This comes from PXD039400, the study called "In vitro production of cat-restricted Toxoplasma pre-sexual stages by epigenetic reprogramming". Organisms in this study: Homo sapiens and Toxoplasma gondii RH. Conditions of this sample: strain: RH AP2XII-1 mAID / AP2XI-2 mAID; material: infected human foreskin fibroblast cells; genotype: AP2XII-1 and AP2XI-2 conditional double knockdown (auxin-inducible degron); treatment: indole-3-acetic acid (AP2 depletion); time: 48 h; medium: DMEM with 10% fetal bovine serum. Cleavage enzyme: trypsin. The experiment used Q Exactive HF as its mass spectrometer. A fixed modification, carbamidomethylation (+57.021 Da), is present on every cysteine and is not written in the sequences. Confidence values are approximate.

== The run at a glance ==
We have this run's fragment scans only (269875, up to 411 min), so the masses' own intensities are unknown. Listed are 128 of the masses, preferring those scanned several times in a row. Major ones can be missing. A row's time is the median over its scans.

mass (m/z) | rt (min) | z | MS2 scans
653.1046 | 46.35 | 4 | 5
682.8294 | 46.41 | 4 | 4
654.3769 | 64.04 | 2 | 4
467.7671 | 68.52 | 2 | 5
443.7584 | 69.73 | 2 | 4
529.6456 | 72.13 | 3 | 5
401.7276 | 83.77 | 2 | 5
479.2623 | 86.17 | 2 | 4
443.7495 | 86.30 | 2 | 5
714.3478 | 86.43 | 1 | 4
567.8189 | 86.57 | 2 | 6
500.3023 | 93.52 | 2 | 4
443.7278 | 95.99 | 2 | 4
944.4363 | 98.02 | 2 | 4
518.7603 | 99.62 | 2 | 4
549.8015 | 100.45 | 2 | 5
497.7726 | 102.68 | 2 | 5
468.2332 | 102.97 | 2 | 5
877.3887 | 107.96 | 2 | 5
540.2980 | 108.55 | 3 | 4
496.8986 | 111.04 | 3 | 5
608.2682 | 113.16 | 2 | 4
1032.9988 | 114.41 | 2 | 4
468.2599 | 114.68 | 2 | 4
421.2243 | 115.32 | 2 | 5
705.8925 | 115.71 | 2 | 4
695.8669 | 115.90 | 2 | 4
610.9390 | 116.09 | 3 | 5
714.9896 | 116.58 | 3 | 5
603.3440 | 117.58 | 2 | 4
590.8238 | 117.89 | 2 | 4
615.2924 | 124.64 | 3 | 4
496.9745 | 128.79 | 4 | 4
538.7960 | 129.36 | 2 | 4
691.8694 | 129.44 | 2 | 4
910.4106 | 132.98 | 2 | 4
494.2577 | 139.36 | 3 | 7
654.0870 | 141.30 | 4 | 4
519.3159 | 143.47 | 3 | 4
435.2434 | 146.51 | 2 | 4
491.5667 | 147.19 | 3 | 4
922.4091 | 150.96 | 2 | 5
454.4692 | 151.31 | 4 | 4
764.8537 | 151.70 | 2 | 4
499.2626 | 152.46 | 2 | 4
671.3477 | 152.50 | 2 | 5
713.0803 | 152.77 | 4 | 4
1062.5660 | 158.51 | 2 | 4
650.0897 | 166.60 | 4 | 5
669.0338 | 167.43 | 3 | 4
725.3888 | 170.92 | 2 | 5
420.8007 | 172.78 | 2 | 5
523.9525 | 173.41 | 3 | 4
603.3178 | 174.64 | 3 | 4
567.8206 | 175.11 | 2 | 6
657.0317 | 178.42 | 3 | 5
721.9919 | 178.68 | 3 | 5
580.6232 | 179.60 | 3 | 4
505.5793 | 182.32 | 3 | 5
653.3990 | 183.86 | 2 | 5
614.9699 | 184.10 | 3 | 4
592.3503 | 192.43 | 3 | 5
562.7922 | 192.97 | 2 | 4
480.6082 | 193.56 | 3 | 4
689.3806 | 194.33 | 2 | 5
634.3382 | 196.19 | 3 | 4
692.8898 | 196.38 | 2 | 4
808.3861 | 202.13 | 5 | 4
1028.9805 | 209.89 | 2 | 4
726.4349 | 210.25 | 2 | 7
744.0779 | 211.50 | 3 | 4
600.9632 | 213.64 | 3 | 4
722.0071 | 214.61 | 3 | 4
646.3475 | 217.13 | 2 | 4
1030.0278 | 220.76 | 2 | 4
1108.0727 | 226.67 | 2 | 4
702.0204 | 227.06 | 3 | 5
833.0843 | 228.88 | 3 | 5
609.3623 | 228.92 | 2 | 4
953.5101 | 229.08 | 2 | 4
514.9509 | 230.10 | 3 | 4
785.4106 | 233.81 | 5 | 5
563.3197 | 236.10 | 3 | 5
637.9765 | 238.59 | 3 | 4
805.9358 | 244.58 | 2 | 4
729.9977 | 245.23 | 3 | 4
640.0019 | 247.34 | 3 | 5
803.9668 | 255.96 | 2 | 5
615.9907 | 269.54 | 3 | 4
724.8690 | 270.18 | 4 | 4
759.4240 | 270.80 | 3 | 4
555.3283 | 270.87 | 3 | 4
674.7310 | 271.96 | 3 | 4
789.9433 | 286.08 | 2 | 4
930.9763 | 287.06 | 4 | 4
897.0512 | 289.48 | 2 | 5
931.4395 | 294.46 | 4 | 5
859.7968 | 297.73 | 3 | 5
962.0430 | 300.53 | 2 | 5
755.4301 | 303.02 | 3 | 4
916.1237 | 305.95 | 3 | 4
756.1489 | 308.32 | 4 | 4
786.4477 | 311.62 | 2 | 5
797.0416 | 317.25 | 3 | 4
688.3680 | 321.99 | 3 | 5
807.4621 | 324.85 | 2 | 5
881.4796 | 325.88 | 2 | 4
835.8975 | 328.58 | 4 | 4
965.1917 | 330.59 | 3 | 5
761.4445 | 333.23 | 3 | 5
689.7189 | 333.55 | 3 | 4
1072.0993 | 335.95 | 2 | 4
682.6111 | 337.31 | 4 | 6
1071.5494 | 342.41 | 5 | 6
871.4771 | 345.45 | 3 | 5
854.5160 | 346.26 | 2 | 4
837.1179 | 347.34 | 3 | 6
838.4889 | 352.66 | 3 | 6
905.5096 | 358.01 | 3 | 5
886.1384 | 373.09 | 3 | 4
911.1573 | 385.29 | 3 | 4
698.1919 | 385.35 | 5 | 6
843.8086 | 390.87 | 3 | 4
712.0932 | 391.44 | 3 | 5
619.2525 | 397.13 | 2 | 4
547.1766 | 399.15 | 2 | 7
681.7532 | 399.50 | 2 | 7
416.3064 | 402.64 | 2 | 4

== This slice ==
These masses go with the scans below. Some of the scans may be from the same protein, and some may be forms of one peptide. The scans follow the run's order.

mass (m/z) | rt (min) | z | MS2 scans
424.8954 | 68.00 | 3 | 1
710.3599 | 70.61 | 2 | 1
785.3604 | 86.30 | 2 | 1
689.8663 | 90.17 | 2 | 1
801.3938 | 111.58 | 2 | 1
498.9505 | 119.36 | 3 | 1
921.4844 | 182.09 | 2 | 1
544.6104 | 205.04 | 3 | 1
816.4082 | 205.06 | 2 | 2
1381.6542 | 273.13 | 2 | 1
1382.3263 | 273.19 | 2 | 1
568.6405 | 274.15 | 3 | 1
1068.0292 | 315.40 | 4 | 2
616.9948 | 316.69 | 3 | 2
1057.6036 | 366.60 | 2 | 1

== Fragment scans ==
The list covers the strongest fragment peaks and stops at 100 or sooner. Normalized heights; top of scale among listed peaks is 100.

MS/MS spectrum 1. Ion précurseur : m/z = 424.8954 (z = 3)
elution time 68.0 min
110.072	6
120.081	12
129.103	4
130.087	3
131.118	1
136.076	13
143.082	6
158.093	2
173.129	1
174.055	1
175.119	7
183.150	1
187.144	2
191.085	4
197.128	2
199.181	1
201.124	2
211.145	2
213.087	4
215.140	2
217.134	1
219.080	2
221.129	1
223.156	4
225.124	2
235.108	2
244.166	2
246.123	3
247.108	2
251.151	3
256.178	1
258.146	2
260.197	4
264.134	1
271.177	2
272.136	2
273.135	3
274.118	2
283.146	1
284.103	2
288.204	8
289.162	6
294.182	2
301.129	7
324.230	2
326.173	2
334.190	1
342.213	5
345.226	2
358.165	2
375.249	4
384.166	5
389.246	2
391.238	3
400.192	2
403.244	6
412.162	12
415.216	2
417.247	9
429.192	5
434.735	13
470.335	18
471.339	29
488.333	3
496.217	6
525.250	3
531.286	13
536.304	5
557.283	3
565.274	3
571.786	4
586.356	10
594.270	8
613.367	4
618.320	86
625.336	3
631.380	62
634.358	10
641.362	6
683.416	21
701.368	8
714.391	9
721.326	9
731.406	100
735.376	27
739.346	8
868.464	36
Identified fragments:
175.119 → y1 +R
289.162 → y2 +N
531.286 → y4 +LE
618.320 → y5 +S
731.406 → y6 +L
868.464 → y7 +H
434.735 → y7++
158.093 → y1-NH3
272.136 → y2-NH3
400.192 → y3-H2O
571.786 → y9-NH3++
225.124 → b2-NH3
525.250 → b4-NH3
173.129 → internal LS-CO
201.124 → internal LS
223.156 → internal HL-CO
251.151 → internal HL
273.135 → internal YH-CO
301.129 → internal YH
110.072 → immonium H
136.076 → immonium Y
Suggested sequence: LQYHLSLENR (secure)
From: Threonylcarbamoyl-AMP synthase (TGVEG_294010, A0A125YUK3, Toxoplasma gondii)

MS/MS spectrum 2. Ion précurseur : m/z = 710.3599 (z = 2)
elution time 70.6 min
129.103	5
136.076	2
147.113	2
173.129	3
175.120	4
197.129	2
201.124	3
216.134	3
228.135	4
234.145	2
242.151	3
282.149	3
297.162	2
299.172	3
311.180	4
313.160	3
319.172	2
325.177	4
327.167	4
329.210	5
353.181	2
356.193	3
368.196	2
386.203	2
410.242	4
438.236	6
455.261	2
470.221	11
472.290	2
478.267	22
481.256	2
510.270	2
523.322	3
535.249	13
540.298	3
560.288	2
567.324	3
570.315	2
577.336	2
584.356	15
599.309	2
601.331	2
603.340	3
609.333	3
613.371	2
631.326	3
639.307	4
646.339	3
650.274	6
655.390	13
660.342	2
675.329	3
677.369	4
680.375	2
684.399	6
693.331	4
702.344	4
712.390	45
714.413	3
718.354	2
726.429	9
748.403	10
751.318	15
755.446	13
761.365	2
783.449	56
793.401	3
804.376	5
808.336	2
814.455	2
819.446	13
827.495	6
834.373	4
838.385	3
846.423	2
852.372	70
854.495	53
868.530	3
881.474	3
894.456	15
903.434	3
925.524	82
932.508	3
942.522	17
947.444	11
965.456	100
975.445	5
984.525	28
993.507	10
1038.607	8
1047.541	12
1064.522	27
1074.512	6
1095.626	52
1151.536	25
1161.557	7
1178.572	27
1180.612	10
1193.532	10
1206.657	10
Identified fragments:
175.120 → y1 +R
319.172 → y3 +GS
535.249 → y5 +SE
650.274 → y6 +D
751.318 → y7 +T
852.372 → y8 +T
965.456 → y9 +L
1064.522 → y10 +V
1178.572 → y11 +N
646.339 → y12++ +L
242.151 → b3 +GAL
356.193 → b4 +N
455.261 → b5 +V
834.373 → y8-H2O
947.444 → y9-H2O
1161.557 → y11-NH3
438.236 → b5-NH3
299.172 → internal ALN
Suggested sequence: GALNVLTTDSEGSR (secure)
From: NADP-dependent succinate-semialdehyde dehydrogenase (TGVEG_257480, A0A125YRE4, Toxoplasma gondii)

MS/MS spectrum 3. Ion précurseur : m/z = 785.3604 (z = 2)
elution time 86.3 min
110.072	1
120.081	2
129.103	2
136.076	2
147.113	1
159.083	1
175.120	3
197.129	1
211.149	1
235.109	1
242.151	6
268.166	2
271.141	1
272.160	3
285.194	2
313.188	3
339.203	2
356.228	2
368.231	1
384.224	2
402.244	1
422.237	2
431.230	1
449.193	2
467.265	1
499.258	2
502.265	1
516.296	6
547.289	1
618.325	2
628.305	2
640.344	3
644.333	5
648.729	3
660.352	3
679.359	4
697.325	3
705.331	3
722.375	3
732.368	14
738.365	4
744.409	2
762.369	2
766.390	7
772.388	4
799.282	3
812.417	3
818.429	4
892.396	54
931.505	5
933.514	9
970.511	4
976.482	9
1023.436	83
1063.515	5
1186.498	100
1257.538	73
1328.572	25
Identified fragments:
175.120 → y1 +R
402.244 → y3 +IN
732.368 → y6 +SEN
892.396 → y7 +C
1023.436 → y8 +M
1186.498 → y9 +Y
1257.538 → y10 +A
1328.572 → y11 +A
242.151 → b3 +AGL
313.188 → b4 +A
384.224 → b5 +A
547.289 → b6 +Y
499.258 → y4-NH3
628.305 → y5-NH3
285.194 → a4
356.228 → a5
235.109 → internal AY
136.076 → immonium Y
Suggested sequence: AGLAAYMCSENINR (secure)
From: NADP-dependent succinate-semialdehyde dehydrogenase (TGVEG_257480, A0A125YRE4, Toxoplasma gondii)

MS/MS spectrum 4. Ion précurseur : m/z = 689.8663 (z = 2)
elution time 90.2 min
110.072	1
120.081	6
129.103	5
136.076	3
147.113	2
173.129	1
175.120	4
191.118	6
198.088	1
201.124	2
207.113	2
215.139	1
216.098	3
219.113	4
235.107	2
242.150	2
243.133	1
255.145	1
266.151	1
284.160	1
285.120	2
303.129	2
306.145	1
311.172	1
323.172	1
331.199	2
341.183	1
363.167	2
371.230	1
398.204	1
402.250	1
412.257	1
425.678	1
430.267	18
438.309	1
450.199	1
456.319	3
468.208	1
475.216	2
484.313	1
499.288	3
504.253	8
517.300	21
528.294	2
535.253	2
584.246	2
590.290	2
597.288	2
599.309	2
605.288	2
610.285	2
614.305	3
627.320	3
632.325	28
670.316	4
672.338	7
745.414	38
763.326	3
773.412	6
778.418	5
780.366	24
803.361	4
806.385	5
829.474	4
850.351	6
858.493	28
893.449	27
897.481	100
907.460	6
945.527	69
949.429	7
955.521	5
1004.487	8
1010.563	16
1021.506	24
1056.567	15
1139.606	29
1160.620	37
Identified fragments:
147.113 → y1 +K
430.267 → y4 +PSV
517.300 → y5 +S
632.325 → y6 +D
745.414 → y7 +L
858.493 → y8 +L
945.527 → y9 +S
1160.620 → y11 +SQ
219.113 → b2 +AF
306.145 → b3 +S
129.103 → y1-H2O
412.257 → y4-H2O
499.288 → y5-H2O
1056.567 → y10-NH3
528.294 → y10-H2O++
191.118 → a2
173.129 → internal SL-CO
198.088 → internal SQ-H2O
201.124 → internal SL
207.113 → internal FS-CO
216.098 → internal SQ
235.107 → internal FS
266.151 → internal PSV-H2O
284.160 → internal PSV
285.120 → internal SQS-H2O
303.129 → internal SQS
363.167 → internal FSQ
450.199 → internal FSQS
120.081 → immonium F
Suggested sequence: AFSQSLLDSPSVK (secure)
From: Threonylcarbamoyl-AMP synthase (TGVEG_294010, A0A125YUK3, Toxoplasma gondii)

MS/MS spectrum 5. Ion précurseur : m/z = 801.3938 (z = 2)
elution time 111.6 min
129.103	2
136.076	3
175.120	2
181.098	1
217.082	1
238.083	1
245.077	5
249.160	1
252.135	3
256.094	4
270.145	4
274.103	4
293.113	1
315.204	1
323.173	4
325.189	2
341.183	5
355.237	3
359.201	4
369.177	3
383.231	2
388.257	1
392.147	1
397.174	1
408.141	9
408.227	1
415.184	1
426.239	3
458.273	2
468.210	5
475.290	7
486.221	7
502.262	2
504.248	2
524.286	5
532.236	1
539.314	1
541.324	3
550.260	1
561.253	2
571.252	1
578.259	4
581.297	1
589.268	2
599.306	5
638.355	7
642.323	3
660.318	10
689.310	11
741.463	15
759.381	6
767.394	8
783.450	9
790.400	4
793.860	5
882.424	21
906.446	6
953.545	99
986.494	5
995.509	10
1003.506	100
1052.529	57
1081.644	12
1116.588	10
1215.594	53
Identified fragments:
388.257 → y3 +QIK
475.290 → y4 +S
638.355 → y5 +Y
767.394 → y6 +E
882.424 → y7 +D
995.509 → y8 +L
1052.529 → y9 +G
1215.594 → y10 +Y
274.103 → b3 +EGS
129.103 → y1-H2O
256.094 → b3-H2O
369.177 → b4-H2O
589.268 → b6-H2O
408.141 → internal DEY
136.076 → immonium Y
Suggested sequence: EGSIYGLDEYSQIK (secure)
From: NADP-dependent succinate-semialdehyde dehydrogenase (TGVEG_257480, A0A125YRE4, Toxoplasma gondii)
Another precursor seems to contribute: TDPTAIPFVGCQPAK (2+, m/z 801.41): b2 217.082, y3 315.204, b4 415.184, b5 486.221, b6 599.306, y6 660.318, y7 759.381, y9 1003.506, y10 1116.588

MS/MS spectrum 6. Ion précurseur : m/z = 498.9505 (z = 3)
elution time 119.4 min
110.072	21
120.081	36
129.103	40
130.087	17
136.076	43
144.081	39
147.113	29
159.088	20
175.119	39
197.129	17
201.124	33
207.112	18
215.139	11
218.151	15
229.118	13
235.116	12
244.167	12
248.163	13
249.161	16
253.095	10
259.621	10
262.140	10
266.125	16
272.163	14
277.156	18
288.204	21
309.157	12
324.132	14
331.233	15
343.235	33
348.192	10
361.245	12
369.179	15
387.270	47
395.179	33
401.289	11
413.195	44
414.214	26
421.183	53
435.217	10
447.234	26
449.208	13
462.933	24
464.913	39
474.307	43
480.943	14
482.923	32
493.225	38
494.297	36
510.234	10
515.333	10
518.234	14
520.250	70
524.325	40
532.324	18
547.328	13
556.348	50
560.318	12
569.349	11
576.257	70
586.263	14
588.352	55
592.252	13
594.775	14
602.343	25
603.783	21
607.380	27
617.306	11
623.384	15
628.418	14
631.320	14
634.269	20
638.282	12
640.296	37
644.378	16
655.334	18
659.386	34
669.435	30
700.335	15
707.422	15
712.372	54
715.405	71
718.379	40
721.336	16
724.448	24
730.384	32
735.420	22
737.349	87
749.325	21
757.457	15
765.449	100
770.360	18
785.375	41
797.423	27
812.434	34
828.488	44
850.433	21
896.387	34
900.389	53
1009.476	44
Identified fragments:
147.113 → y1 +K
218.151 → y2 +A
331.233 → y3 +I
494.297 → y4 +Y
607.380 → y5 +L
765.449 → y7 +SA
197.129 → b2 +VP
449.208 → b4 +HD
520.250 → b5 +A
617.306 → b6 +P
309.157 → b6++
730.384 → b7 +L
129.103 → y1-H2O
130.087 → y1-NH3
201.124 → y2-NH3
712.372 → b7-H2O
272.163 → internal LSA
324.132 → internal HDA
348.192 → internal ALY
421.183 → internal PHDA
518.234 → internal PHDAP
631.320 → internal PHDAPL
110.072 → immonium H
136.076 → immonium Y
Suggested sequence: VPHDAPLSALYIAK (secure)
From: NADP-dependent succinate-semialdehyde dehydrogenase (TGVEG_257480, A0A125YRE4, Toxoplasma gondii)

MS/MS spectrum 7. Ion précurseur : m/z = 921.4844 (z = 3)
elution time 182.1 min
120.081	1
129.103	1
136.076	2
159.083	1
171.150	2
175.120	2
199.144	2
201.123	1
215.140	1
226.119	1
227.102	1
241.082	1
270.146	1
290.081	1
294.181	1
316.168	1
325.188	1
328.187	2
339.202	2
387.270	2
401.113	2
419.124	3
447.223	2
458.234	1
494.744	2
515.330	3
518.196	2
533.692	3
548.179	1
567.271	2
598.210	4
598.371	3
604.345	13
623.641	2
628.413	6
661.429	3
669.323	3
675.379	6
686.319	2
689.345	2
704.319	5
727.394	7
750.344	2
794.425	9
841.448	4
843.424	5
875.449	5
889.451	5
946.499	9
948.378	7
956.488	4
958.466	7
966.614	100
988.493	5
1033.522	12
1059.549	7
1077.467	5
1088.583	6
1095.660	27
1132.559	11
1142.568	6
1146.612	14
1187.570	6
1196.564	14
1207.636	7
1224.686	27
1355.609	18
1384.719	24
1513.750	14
Identified fragments:
604.345 → y6
675.379 → y7 +A
875.449 → y9 +AE
946.499 → y10 +A
1033.522 → y11 +S
1146.612 → y12 +I
598.371 → b6
841.448 → b9 +EGG
988.493 → b10 +M(ox)
494.744 → b10++
129.103 → y1-H2O
120.081 → immonium F
Suggested sequence: RVSAALEGGM(ox)VGVNTGVISAAEAPFGGVK with an M+2 precursor (uncertain) / RVSAALEGGM(ox)VGVN(deam)TGVISAAEAPFGGVK with an M+1 precursor (uncertain)
Deamidation and a 13C precursor both add about 1 Da.
From: NADP-dependent succinate-semialdehyde dehydrogenase (TGVEG_257480, A0A125YRE4, Toxoplasma gondii)

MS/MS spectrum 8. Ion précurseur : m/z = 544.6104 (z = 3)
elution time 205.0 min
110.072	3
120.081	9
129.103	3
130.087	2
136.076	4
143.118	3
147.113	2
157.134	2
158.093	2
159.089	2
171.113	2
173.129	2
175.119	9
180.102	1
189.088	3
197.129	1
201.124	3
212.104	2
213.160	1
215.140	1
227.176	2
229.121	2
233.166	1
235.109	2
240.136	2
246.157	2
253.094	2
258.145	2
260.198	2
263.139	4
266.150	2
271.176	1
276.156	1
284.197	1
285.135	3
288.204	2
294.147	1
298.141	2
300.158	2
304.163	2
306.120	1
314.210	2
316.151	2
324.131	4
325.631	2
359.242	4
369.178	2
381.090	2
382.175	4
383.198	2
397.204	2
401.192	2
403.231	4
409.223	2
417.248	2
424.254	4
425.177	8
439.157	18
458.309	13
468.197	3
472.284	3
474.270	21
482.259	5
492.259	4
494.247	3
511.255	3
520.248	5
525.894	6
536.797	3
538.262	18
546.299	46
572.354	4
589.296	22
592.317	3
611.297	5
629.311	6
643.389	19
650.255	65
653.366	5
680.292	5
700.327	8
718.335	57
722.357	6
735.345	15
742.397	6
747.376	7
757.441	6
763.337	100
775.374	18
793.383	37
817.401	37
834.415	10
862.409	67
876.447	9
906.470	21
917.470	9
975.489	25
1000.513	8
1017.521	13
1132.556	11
Identified fragments:
175.119 → y1 +R
304.163 → y2 +E
403.231 → y3 +V
474.270 → y4 +A
589.296 → y5 +D
718.335 → y6 +E
817.401 → y7 +V
1017.521 → y9 +SL
1132.556 → y10 +D
171.113 → b2 +AV
300.158 → b3 +E
158.093 → y1-NH3
229.121 → y4-NH3++
700.327 → y6-H2O
1000.513 → y9-NH3
722.357 → y13-H2O++
369.178 → b4-H2O
482.259 → b5-H2O
143.118 → a2
298.141 → internal VES-H2O
316.151 → internal VES
Suggested sequence: AVESIDSLVEDAVER (secure)
From: NADP-dependent succinate-semialdehyde dehydrogenase (TGVEG_257480, A0A125YRE4, Toxoplasma gondii)

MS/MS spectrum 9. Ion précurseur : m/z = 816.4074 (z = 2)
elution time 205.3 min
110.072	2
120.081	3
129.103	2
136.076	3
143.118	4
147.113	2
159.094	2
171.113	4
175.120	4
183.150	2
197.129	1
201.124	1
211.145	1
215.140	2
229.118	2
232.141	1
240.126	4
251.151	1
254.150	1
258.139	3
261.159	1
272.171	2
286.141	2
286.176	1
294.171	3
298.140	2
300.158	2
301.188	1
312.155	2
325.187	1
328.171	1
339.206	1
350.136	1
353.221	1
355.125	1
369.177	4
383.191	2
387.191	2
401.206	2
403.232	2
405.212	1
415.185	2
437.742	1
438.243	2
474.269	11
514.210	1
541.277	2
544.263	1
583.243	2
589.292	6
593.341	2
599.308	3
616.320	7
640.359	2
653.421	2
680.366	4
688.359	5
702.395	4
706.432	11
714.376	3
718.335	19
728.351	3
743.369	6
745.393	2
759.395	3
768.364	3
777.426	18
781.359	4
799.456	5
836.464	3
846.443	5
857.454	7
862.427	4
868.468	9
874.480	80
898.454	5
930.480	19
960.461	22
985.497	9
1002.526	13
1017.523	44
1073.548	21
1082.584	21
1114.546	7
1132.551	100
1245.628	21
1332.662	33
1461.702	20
Same neutral mass as scan 8, in a different charge state and at about the same time. Shared peaks include that scan's b3, y1, y3, y4, y5, y6, y9 and y10.
Identified fragments:
175.120 → y1 +R
403.232 → y3 +VE
474.269 → y4 +A
589.292 → y5 +D
718.335 → y6 +E
930.480 → y8 +LV
1017.523 → y9 +S
1132.551 → y10 +D
1245.628 → y11 +I
1332.662 → y12 +S
1461.702 → y13 +E
171.113 → b2 +AV
300.158 → b3 +E
387.191 → b4 +S
1114.546 → y10-H2O
369.177 → b4-H2O
143.118 → a2
201.124 → internal SI
229.118 → internal VE
286.141 → internal DAV
415.185 → internal VEDA
Suggested sequence: AVESIDSLVEDAVER (probable)
From: NADP-dependent succinate-semialdehyde dehydrogenase (TGVEG_257480, A0A125YRE4, Toxoplasma gondii)

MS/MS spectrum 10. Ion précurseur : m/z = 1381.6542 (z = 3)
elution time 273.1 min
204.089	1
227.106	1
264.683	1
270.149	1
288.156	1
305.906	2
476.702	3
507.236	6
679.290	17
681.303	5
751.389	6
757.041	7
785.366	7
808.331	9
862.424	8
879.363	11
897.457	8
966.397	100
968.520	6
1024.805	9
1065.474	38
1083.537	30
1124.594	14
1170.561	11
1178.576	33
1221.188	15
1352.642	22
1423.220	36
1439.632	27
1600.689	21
Identified fragments:
507.236 → y4
679.290 → y6 +GD
808.331 → y7 +E
879.363 → y8 +A
966.397 → y9 +S
1065.474 → y10 +V
1439.632 → y14
897.457 → b8
1083.537 → b10 +AD
1170.561 → b11 +S
288.156 → internal ISS
Suggested sequence: ASHVINQFADSPTEAISSLSSLSSLCSSSLVSAEGDCATR with an M+1 precursor (probable)
From: Threonylcarbamoyl-AMP synthase (TGVEG_294010, A0A125YUK3, Toxoplasma gondii)

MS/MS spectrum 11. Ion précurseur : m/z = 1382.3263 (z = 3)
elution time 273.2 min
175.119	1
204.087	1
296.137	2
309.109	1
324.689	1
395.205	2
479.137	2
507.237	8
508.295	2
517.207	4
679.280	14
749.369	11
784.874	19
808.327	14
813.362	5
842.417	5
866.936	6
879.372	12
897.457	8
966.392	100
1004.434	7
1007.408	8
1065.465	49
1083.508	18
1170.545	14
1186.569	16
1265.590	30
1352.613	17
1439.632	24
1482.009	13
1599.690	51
Identified fragments:
175.119 → y1 +R
507.237 → y4 +CAT
679.280 → y6 +GD
808.327 → y7 +E
879.372 → y8 +A
966.392 → y9 +S
1065.465 → y10 +V
1265.590 → y12 +SL
1352.613 → y13 +S
1439.632 → y14 +S
1599.690 → y15 +C
296.137 → b3 +ASH
395.205 → b4 +V
508.295 → b5 +I
897.457 → b8 +NQF
1083.508 → b10 +AD
1170.545 → b11 +S
784.874 → b15++
Suggested sequence: ASHVINQFADSPTEAISSLSSLSSLCSSSLVSAEGDCATR with an M+3 precursor (probable)
From: Threonylcarbamoyl-AMP synthase (TGVEG_294010, A0A125YUK3, Toxoplasma gondii)

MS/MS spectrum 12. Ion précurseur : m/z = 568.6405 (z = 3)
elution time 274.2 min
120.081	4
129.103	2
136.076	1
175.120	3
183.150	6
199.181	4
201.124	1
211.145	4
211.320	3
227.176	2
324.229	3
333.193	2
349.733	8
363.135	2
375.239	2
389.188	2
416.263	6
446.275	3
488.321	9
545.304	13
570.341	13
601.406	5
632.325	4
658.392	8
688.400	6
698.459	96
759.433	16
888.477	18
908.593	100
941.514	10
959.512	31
Identified fragments:
175.120 → y1 +R
416.263 → y4 +AVA
545.304 → y5 +E
658.392 → y6 +L
759.433 → y7 +T
888.477 → y8 +E
959.512 → y9 +A
941.514 → y9-H2O
129.103 → a2
363.135 → internal SAGM(ox)
389.188 → internal AGM(ox)I
Suggested sequence: GVISAGM(ox)IAETLEAVAR (probable)
From: Threonylcarbamoyl-AMP synthase (TGVEG_294010, A0A125YUK3, Toxoplasma gondii)

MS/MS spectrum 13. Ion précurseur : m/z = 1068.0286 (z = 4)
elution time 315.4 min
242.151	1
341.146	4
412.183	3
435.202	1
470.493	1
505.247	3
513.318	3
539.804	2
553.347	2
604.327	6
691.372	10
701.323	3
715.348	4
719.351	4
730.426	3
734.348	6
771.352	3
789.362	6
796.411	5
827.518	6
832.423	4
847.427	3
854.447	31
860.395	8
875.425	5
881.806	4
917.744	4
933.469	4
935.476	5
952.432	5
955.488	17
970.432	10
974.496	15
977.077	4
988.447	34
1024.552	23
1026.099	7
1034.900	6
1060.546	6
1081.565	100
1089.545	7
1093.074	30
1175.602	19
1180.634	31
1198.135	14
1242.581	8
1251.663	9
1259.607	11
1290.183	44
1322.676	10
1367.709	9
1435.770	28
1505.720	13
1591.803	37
Identified fragments:
827.518 → y7
1175.602 → y10 +TSC
1322.676 → y11 +F
1435.770 → y12 +L
1093.074 → y19++
1198.135 → y21++ +PL
1290.183 → y23++ +PS
435.202 → b4
789.362 → b8
860.395 → b9 +A
988.447 → b10 +Q
771.352 → b8-H2O
970.432 → b10-H2O
Suggested sequence: HPEAPAGEAQPSSPSSCPSPLPSSLDHILFTSCPPVLVFR (probable)
From: Threonylcarbamoyl-AMP synthase (TGVEG_294010, A0A125YUK3, Toxoplasma gondii)

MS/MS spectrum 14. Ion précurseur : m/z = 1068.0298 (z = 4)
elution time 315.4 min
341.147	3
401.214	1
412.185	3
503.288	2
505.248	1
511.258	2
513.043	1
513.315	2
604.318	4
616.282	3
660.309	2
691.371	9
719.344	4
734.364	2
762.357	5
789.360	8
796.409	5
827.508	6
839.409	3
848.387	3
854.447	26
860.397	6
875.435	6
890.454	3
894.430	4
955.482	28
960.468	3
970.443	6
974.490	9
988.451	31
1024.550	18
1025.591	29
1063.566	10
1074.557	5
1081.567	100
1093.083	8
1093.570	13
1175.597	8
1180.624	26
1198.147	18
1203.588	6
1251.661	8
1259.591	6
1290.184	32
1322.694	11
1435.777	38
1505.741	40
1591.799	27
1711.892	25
Same precursor as scan 13 and at about the same time. The peaks in common include scan 13's b9, b10, y7, y11, y12, y19++, y21++ and y23++.
Identified fragments:
827.508 → y7
1074.557 → y9 +SC
1322.694 → y11 +FT
1435.777 → y12 +L
1093.083 → y19++
1198.147 → y21++ +PL
1290.184 → y23++ +PS
1505.741 → y27++
660.309 → b7
789.360 → b8 +E
860.397 → b9 +A
988.451 → b10 +Q
970.443 → b10-H2O
Suggested sequence: HPEAPAGEAQPSSPSSCPSPLPSSLDHILFTSCPPVLVFR (probable)
From: Threonylcarbamoyl-AMP synthase (TGVEG_294010, A0A125YUK3, Toxoplasma gondii)

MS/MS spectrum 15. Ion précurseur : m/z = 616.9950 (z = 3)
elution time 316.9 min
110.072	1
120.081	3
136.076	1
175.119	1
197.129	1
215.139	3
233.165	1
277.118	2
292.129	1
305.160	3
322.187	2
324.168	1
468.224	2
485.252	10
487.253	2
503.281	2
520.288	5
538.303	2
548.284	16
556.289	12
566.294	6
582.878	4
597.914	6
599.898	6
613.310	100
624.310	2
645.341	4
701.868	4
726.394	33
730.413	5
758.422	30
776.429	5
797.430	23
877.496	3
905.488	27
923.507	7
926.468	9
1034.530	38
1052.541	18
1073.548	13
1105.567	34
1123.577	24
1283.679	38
Identified fragments:
175.119 → y1 +R
322.187 → y2 +F
485.252 → y3 +Y
556.289 → y4 +A
613.310 → y5 +G
726.394 → y6 +L
797.430 → y7 +A
926.468 → y8 +E
1073.548 → y9 +F
1283.679 → y11 +PL
566.294 → b5
776.429 → b7 +PL
923.507 → b8 +F
1052.541 → b9 +E
1123.577 → b10 +A
305.160 → y2-NH3
468.224 → y3-NH3
701.868 → y12-H2O++
548.284 → b5-H2O
645.341 → b6-H2O
758.422 → b7-H2O
905.488 → b8-H2O
1034.530 → b9-H2O
1105.567 → b10-H2O
215.139 → a2
538.303 → a5
277.118 → internal FE
292.129 → internal GAY
324.168 → internal SVH
487.253 → internal PLFE
110.072 → immonium H
120.081 → immonium F
136.076 → immonium Y
Suggested sequence: ELSVHPLFEALGAYFR (secure)
From: Threonylcarbamoyl-AMP synthase (TGVEG_294010, A0A125YUK3, Toxoplasma gondii)

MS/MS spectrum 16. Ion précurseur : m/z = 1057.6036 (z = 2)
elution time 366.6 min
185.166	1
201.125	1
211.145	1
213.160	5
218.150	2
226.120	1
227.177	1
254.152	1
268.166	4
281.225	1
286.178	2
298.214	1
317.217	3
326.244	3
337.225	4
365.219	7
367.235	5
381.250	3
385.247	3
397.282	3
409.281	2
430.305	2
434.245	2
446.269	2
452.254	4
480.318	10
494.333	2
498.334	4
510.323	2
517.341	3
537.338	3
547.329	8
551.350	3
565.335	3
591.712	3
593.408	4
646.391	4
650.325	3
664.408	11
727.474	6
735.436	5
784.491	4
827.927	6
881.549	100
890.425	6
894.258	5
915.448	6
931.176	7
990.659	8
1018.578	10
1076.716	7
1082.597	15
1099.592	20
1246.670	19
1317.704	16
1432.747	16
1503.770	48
Identified fragments:
218.150 → y2 +AK
317.217 → y3 +V
430.305 → y4 +I
517.341 → y5 +S
727.474 → y7 +PL
784.491 → y8 +G
881.549 → y9 +P
1246.670 → y11 +FW(diox)
1317.704 → y12 +A
1432.747 → y13 +D
1503.770 → y14 +A
213.160 → b2 +VL
326.244 → b3 +I
397.282 → b4 +A
498.334 → b5 +T
201.125 → y2-NH3
1082.597 → y10-NH3
480.318 → b5-H2O
593.408 → b6-H2O
185.166 → a2
211.145 → internal PL
227.177 → internal LI
268.166 → internal GPL
286.178 → internal IAT
298.214 → internal LIA
365.219 → internal PGPL
452.254 → internal PGPLS
565.335 → internal PGPLSI
Suggested sequence: VLIATLADAFW(diox)PGPLSIVAK (probable)
From: Threonylcarbamoyl-AMP synthase (TGVEG_294010, A0A125YUK3, Toxoplasma gondii)

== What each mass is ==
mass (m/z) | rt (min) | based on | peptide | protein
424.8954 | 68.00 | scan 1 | LQYHLSLENR | Threonylcarbamoyl-AMP synthase (A0A125YUK3)
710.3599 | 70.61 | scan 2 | GALNVLTTDSEGSR | NADP-dependent succinate-semialdehyde dehydrogenase (A0A125YRE4)
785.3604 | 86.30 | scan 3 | AGLAAYMCSENINR | NADP-dependent succinate-semialdehyde dehydrogenase (A0A125YRE4)
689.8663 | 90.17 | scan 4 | AFSQSLLDSPSVK | Threonylcarbamoyl-AMP synthase (A0A125YUK3)
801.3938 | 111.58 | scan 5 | EGSIYGLDEYSQIK | NADP-dependent succinate-semialdehyde dehydrogenase (A0A125YRE4)
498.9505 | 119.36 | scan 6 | VPHDAPLSALYIAK | NADP-dependent succinate-semialdehyde dehydrogenase (A0A125YRE4)
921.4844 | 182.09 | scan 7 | RVSAALEGGM(ox)VGVNTGVISAAEAPFGGVK with an M+2 precursor (uncertain) | NADP-dependent succinate-semialdehyde dehydrogenase (A0A125YRE4)
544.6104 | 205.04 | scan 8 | AVESIDSLVEDAVER | NADP-dependent succinate-semialdehyde dehydrogenase (A0A125YRE4)
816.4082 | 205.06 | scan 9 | AVESIDSLVEDAVER | NADP-dependent succinate-semialdehyde dehydrogenase (A0A125YRE4)
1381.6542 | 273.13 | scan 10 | ASHVINQFADSPTEAISSLSSLSSLCSSSLVSAEGDCATR with an M+1 precursor | Threonylcarbamoyl-AMP synthase (A0A125YUK3)
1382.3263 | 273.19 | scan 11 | ASHVINQFADSPTEAISSLSSLSSLCSSSLVSAEGDCATR with an M+3 precursor | Threonylcarbamoyl-AMP synthase (A0A125YUK3)
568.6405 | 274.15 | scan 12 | GVISAGM(ox)IAETLEAVAR | Threonylcarbamoyl-AMP synthase (A0A125YUK3)
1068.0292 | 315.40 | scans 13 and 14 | HPEAPAGEAQPSSPSSCPSPLPSSLDHILFTSCPPVLVFR | Threonylcarbamoyl-AMP synthase (A0A125YUK3)
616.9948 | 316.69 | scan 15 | ELSVHPLFEALGAYFR | Threonylcarbamoyl-AMP synthase (A0A125YUK3)
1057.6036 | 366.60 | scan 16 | VLIATLADAFW(diox)PGPLSIVAK | Threonylcarbamoyl-AMP synthase (A0A125YUK3)

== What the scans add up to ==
- Scans 1, 4, 10, 11, 12, 13, 14, 15 and 16: 7 peptides of Threonylcarbamoyl-AMP synthase (TGVEG_294010, A0A125YUK3, Toxoplasma gondii). These scans cover residues 43-82, 95-107, 180-195, 276-295, 356-395, 483-499 and 526-535 of its 828 residues.
- Scans 2, 3, 5, 6, 7, 8 and 9: 6 peptides of NADP-dependent succinate-semialdehyde dehydrogenase (TGVEG_257480, A0A125YRE4, Toxoplasma gondii). These scans cover residues 370-383, 393-406, 528-542, 636-649, 652-680 and 687-700 of its 709 residues.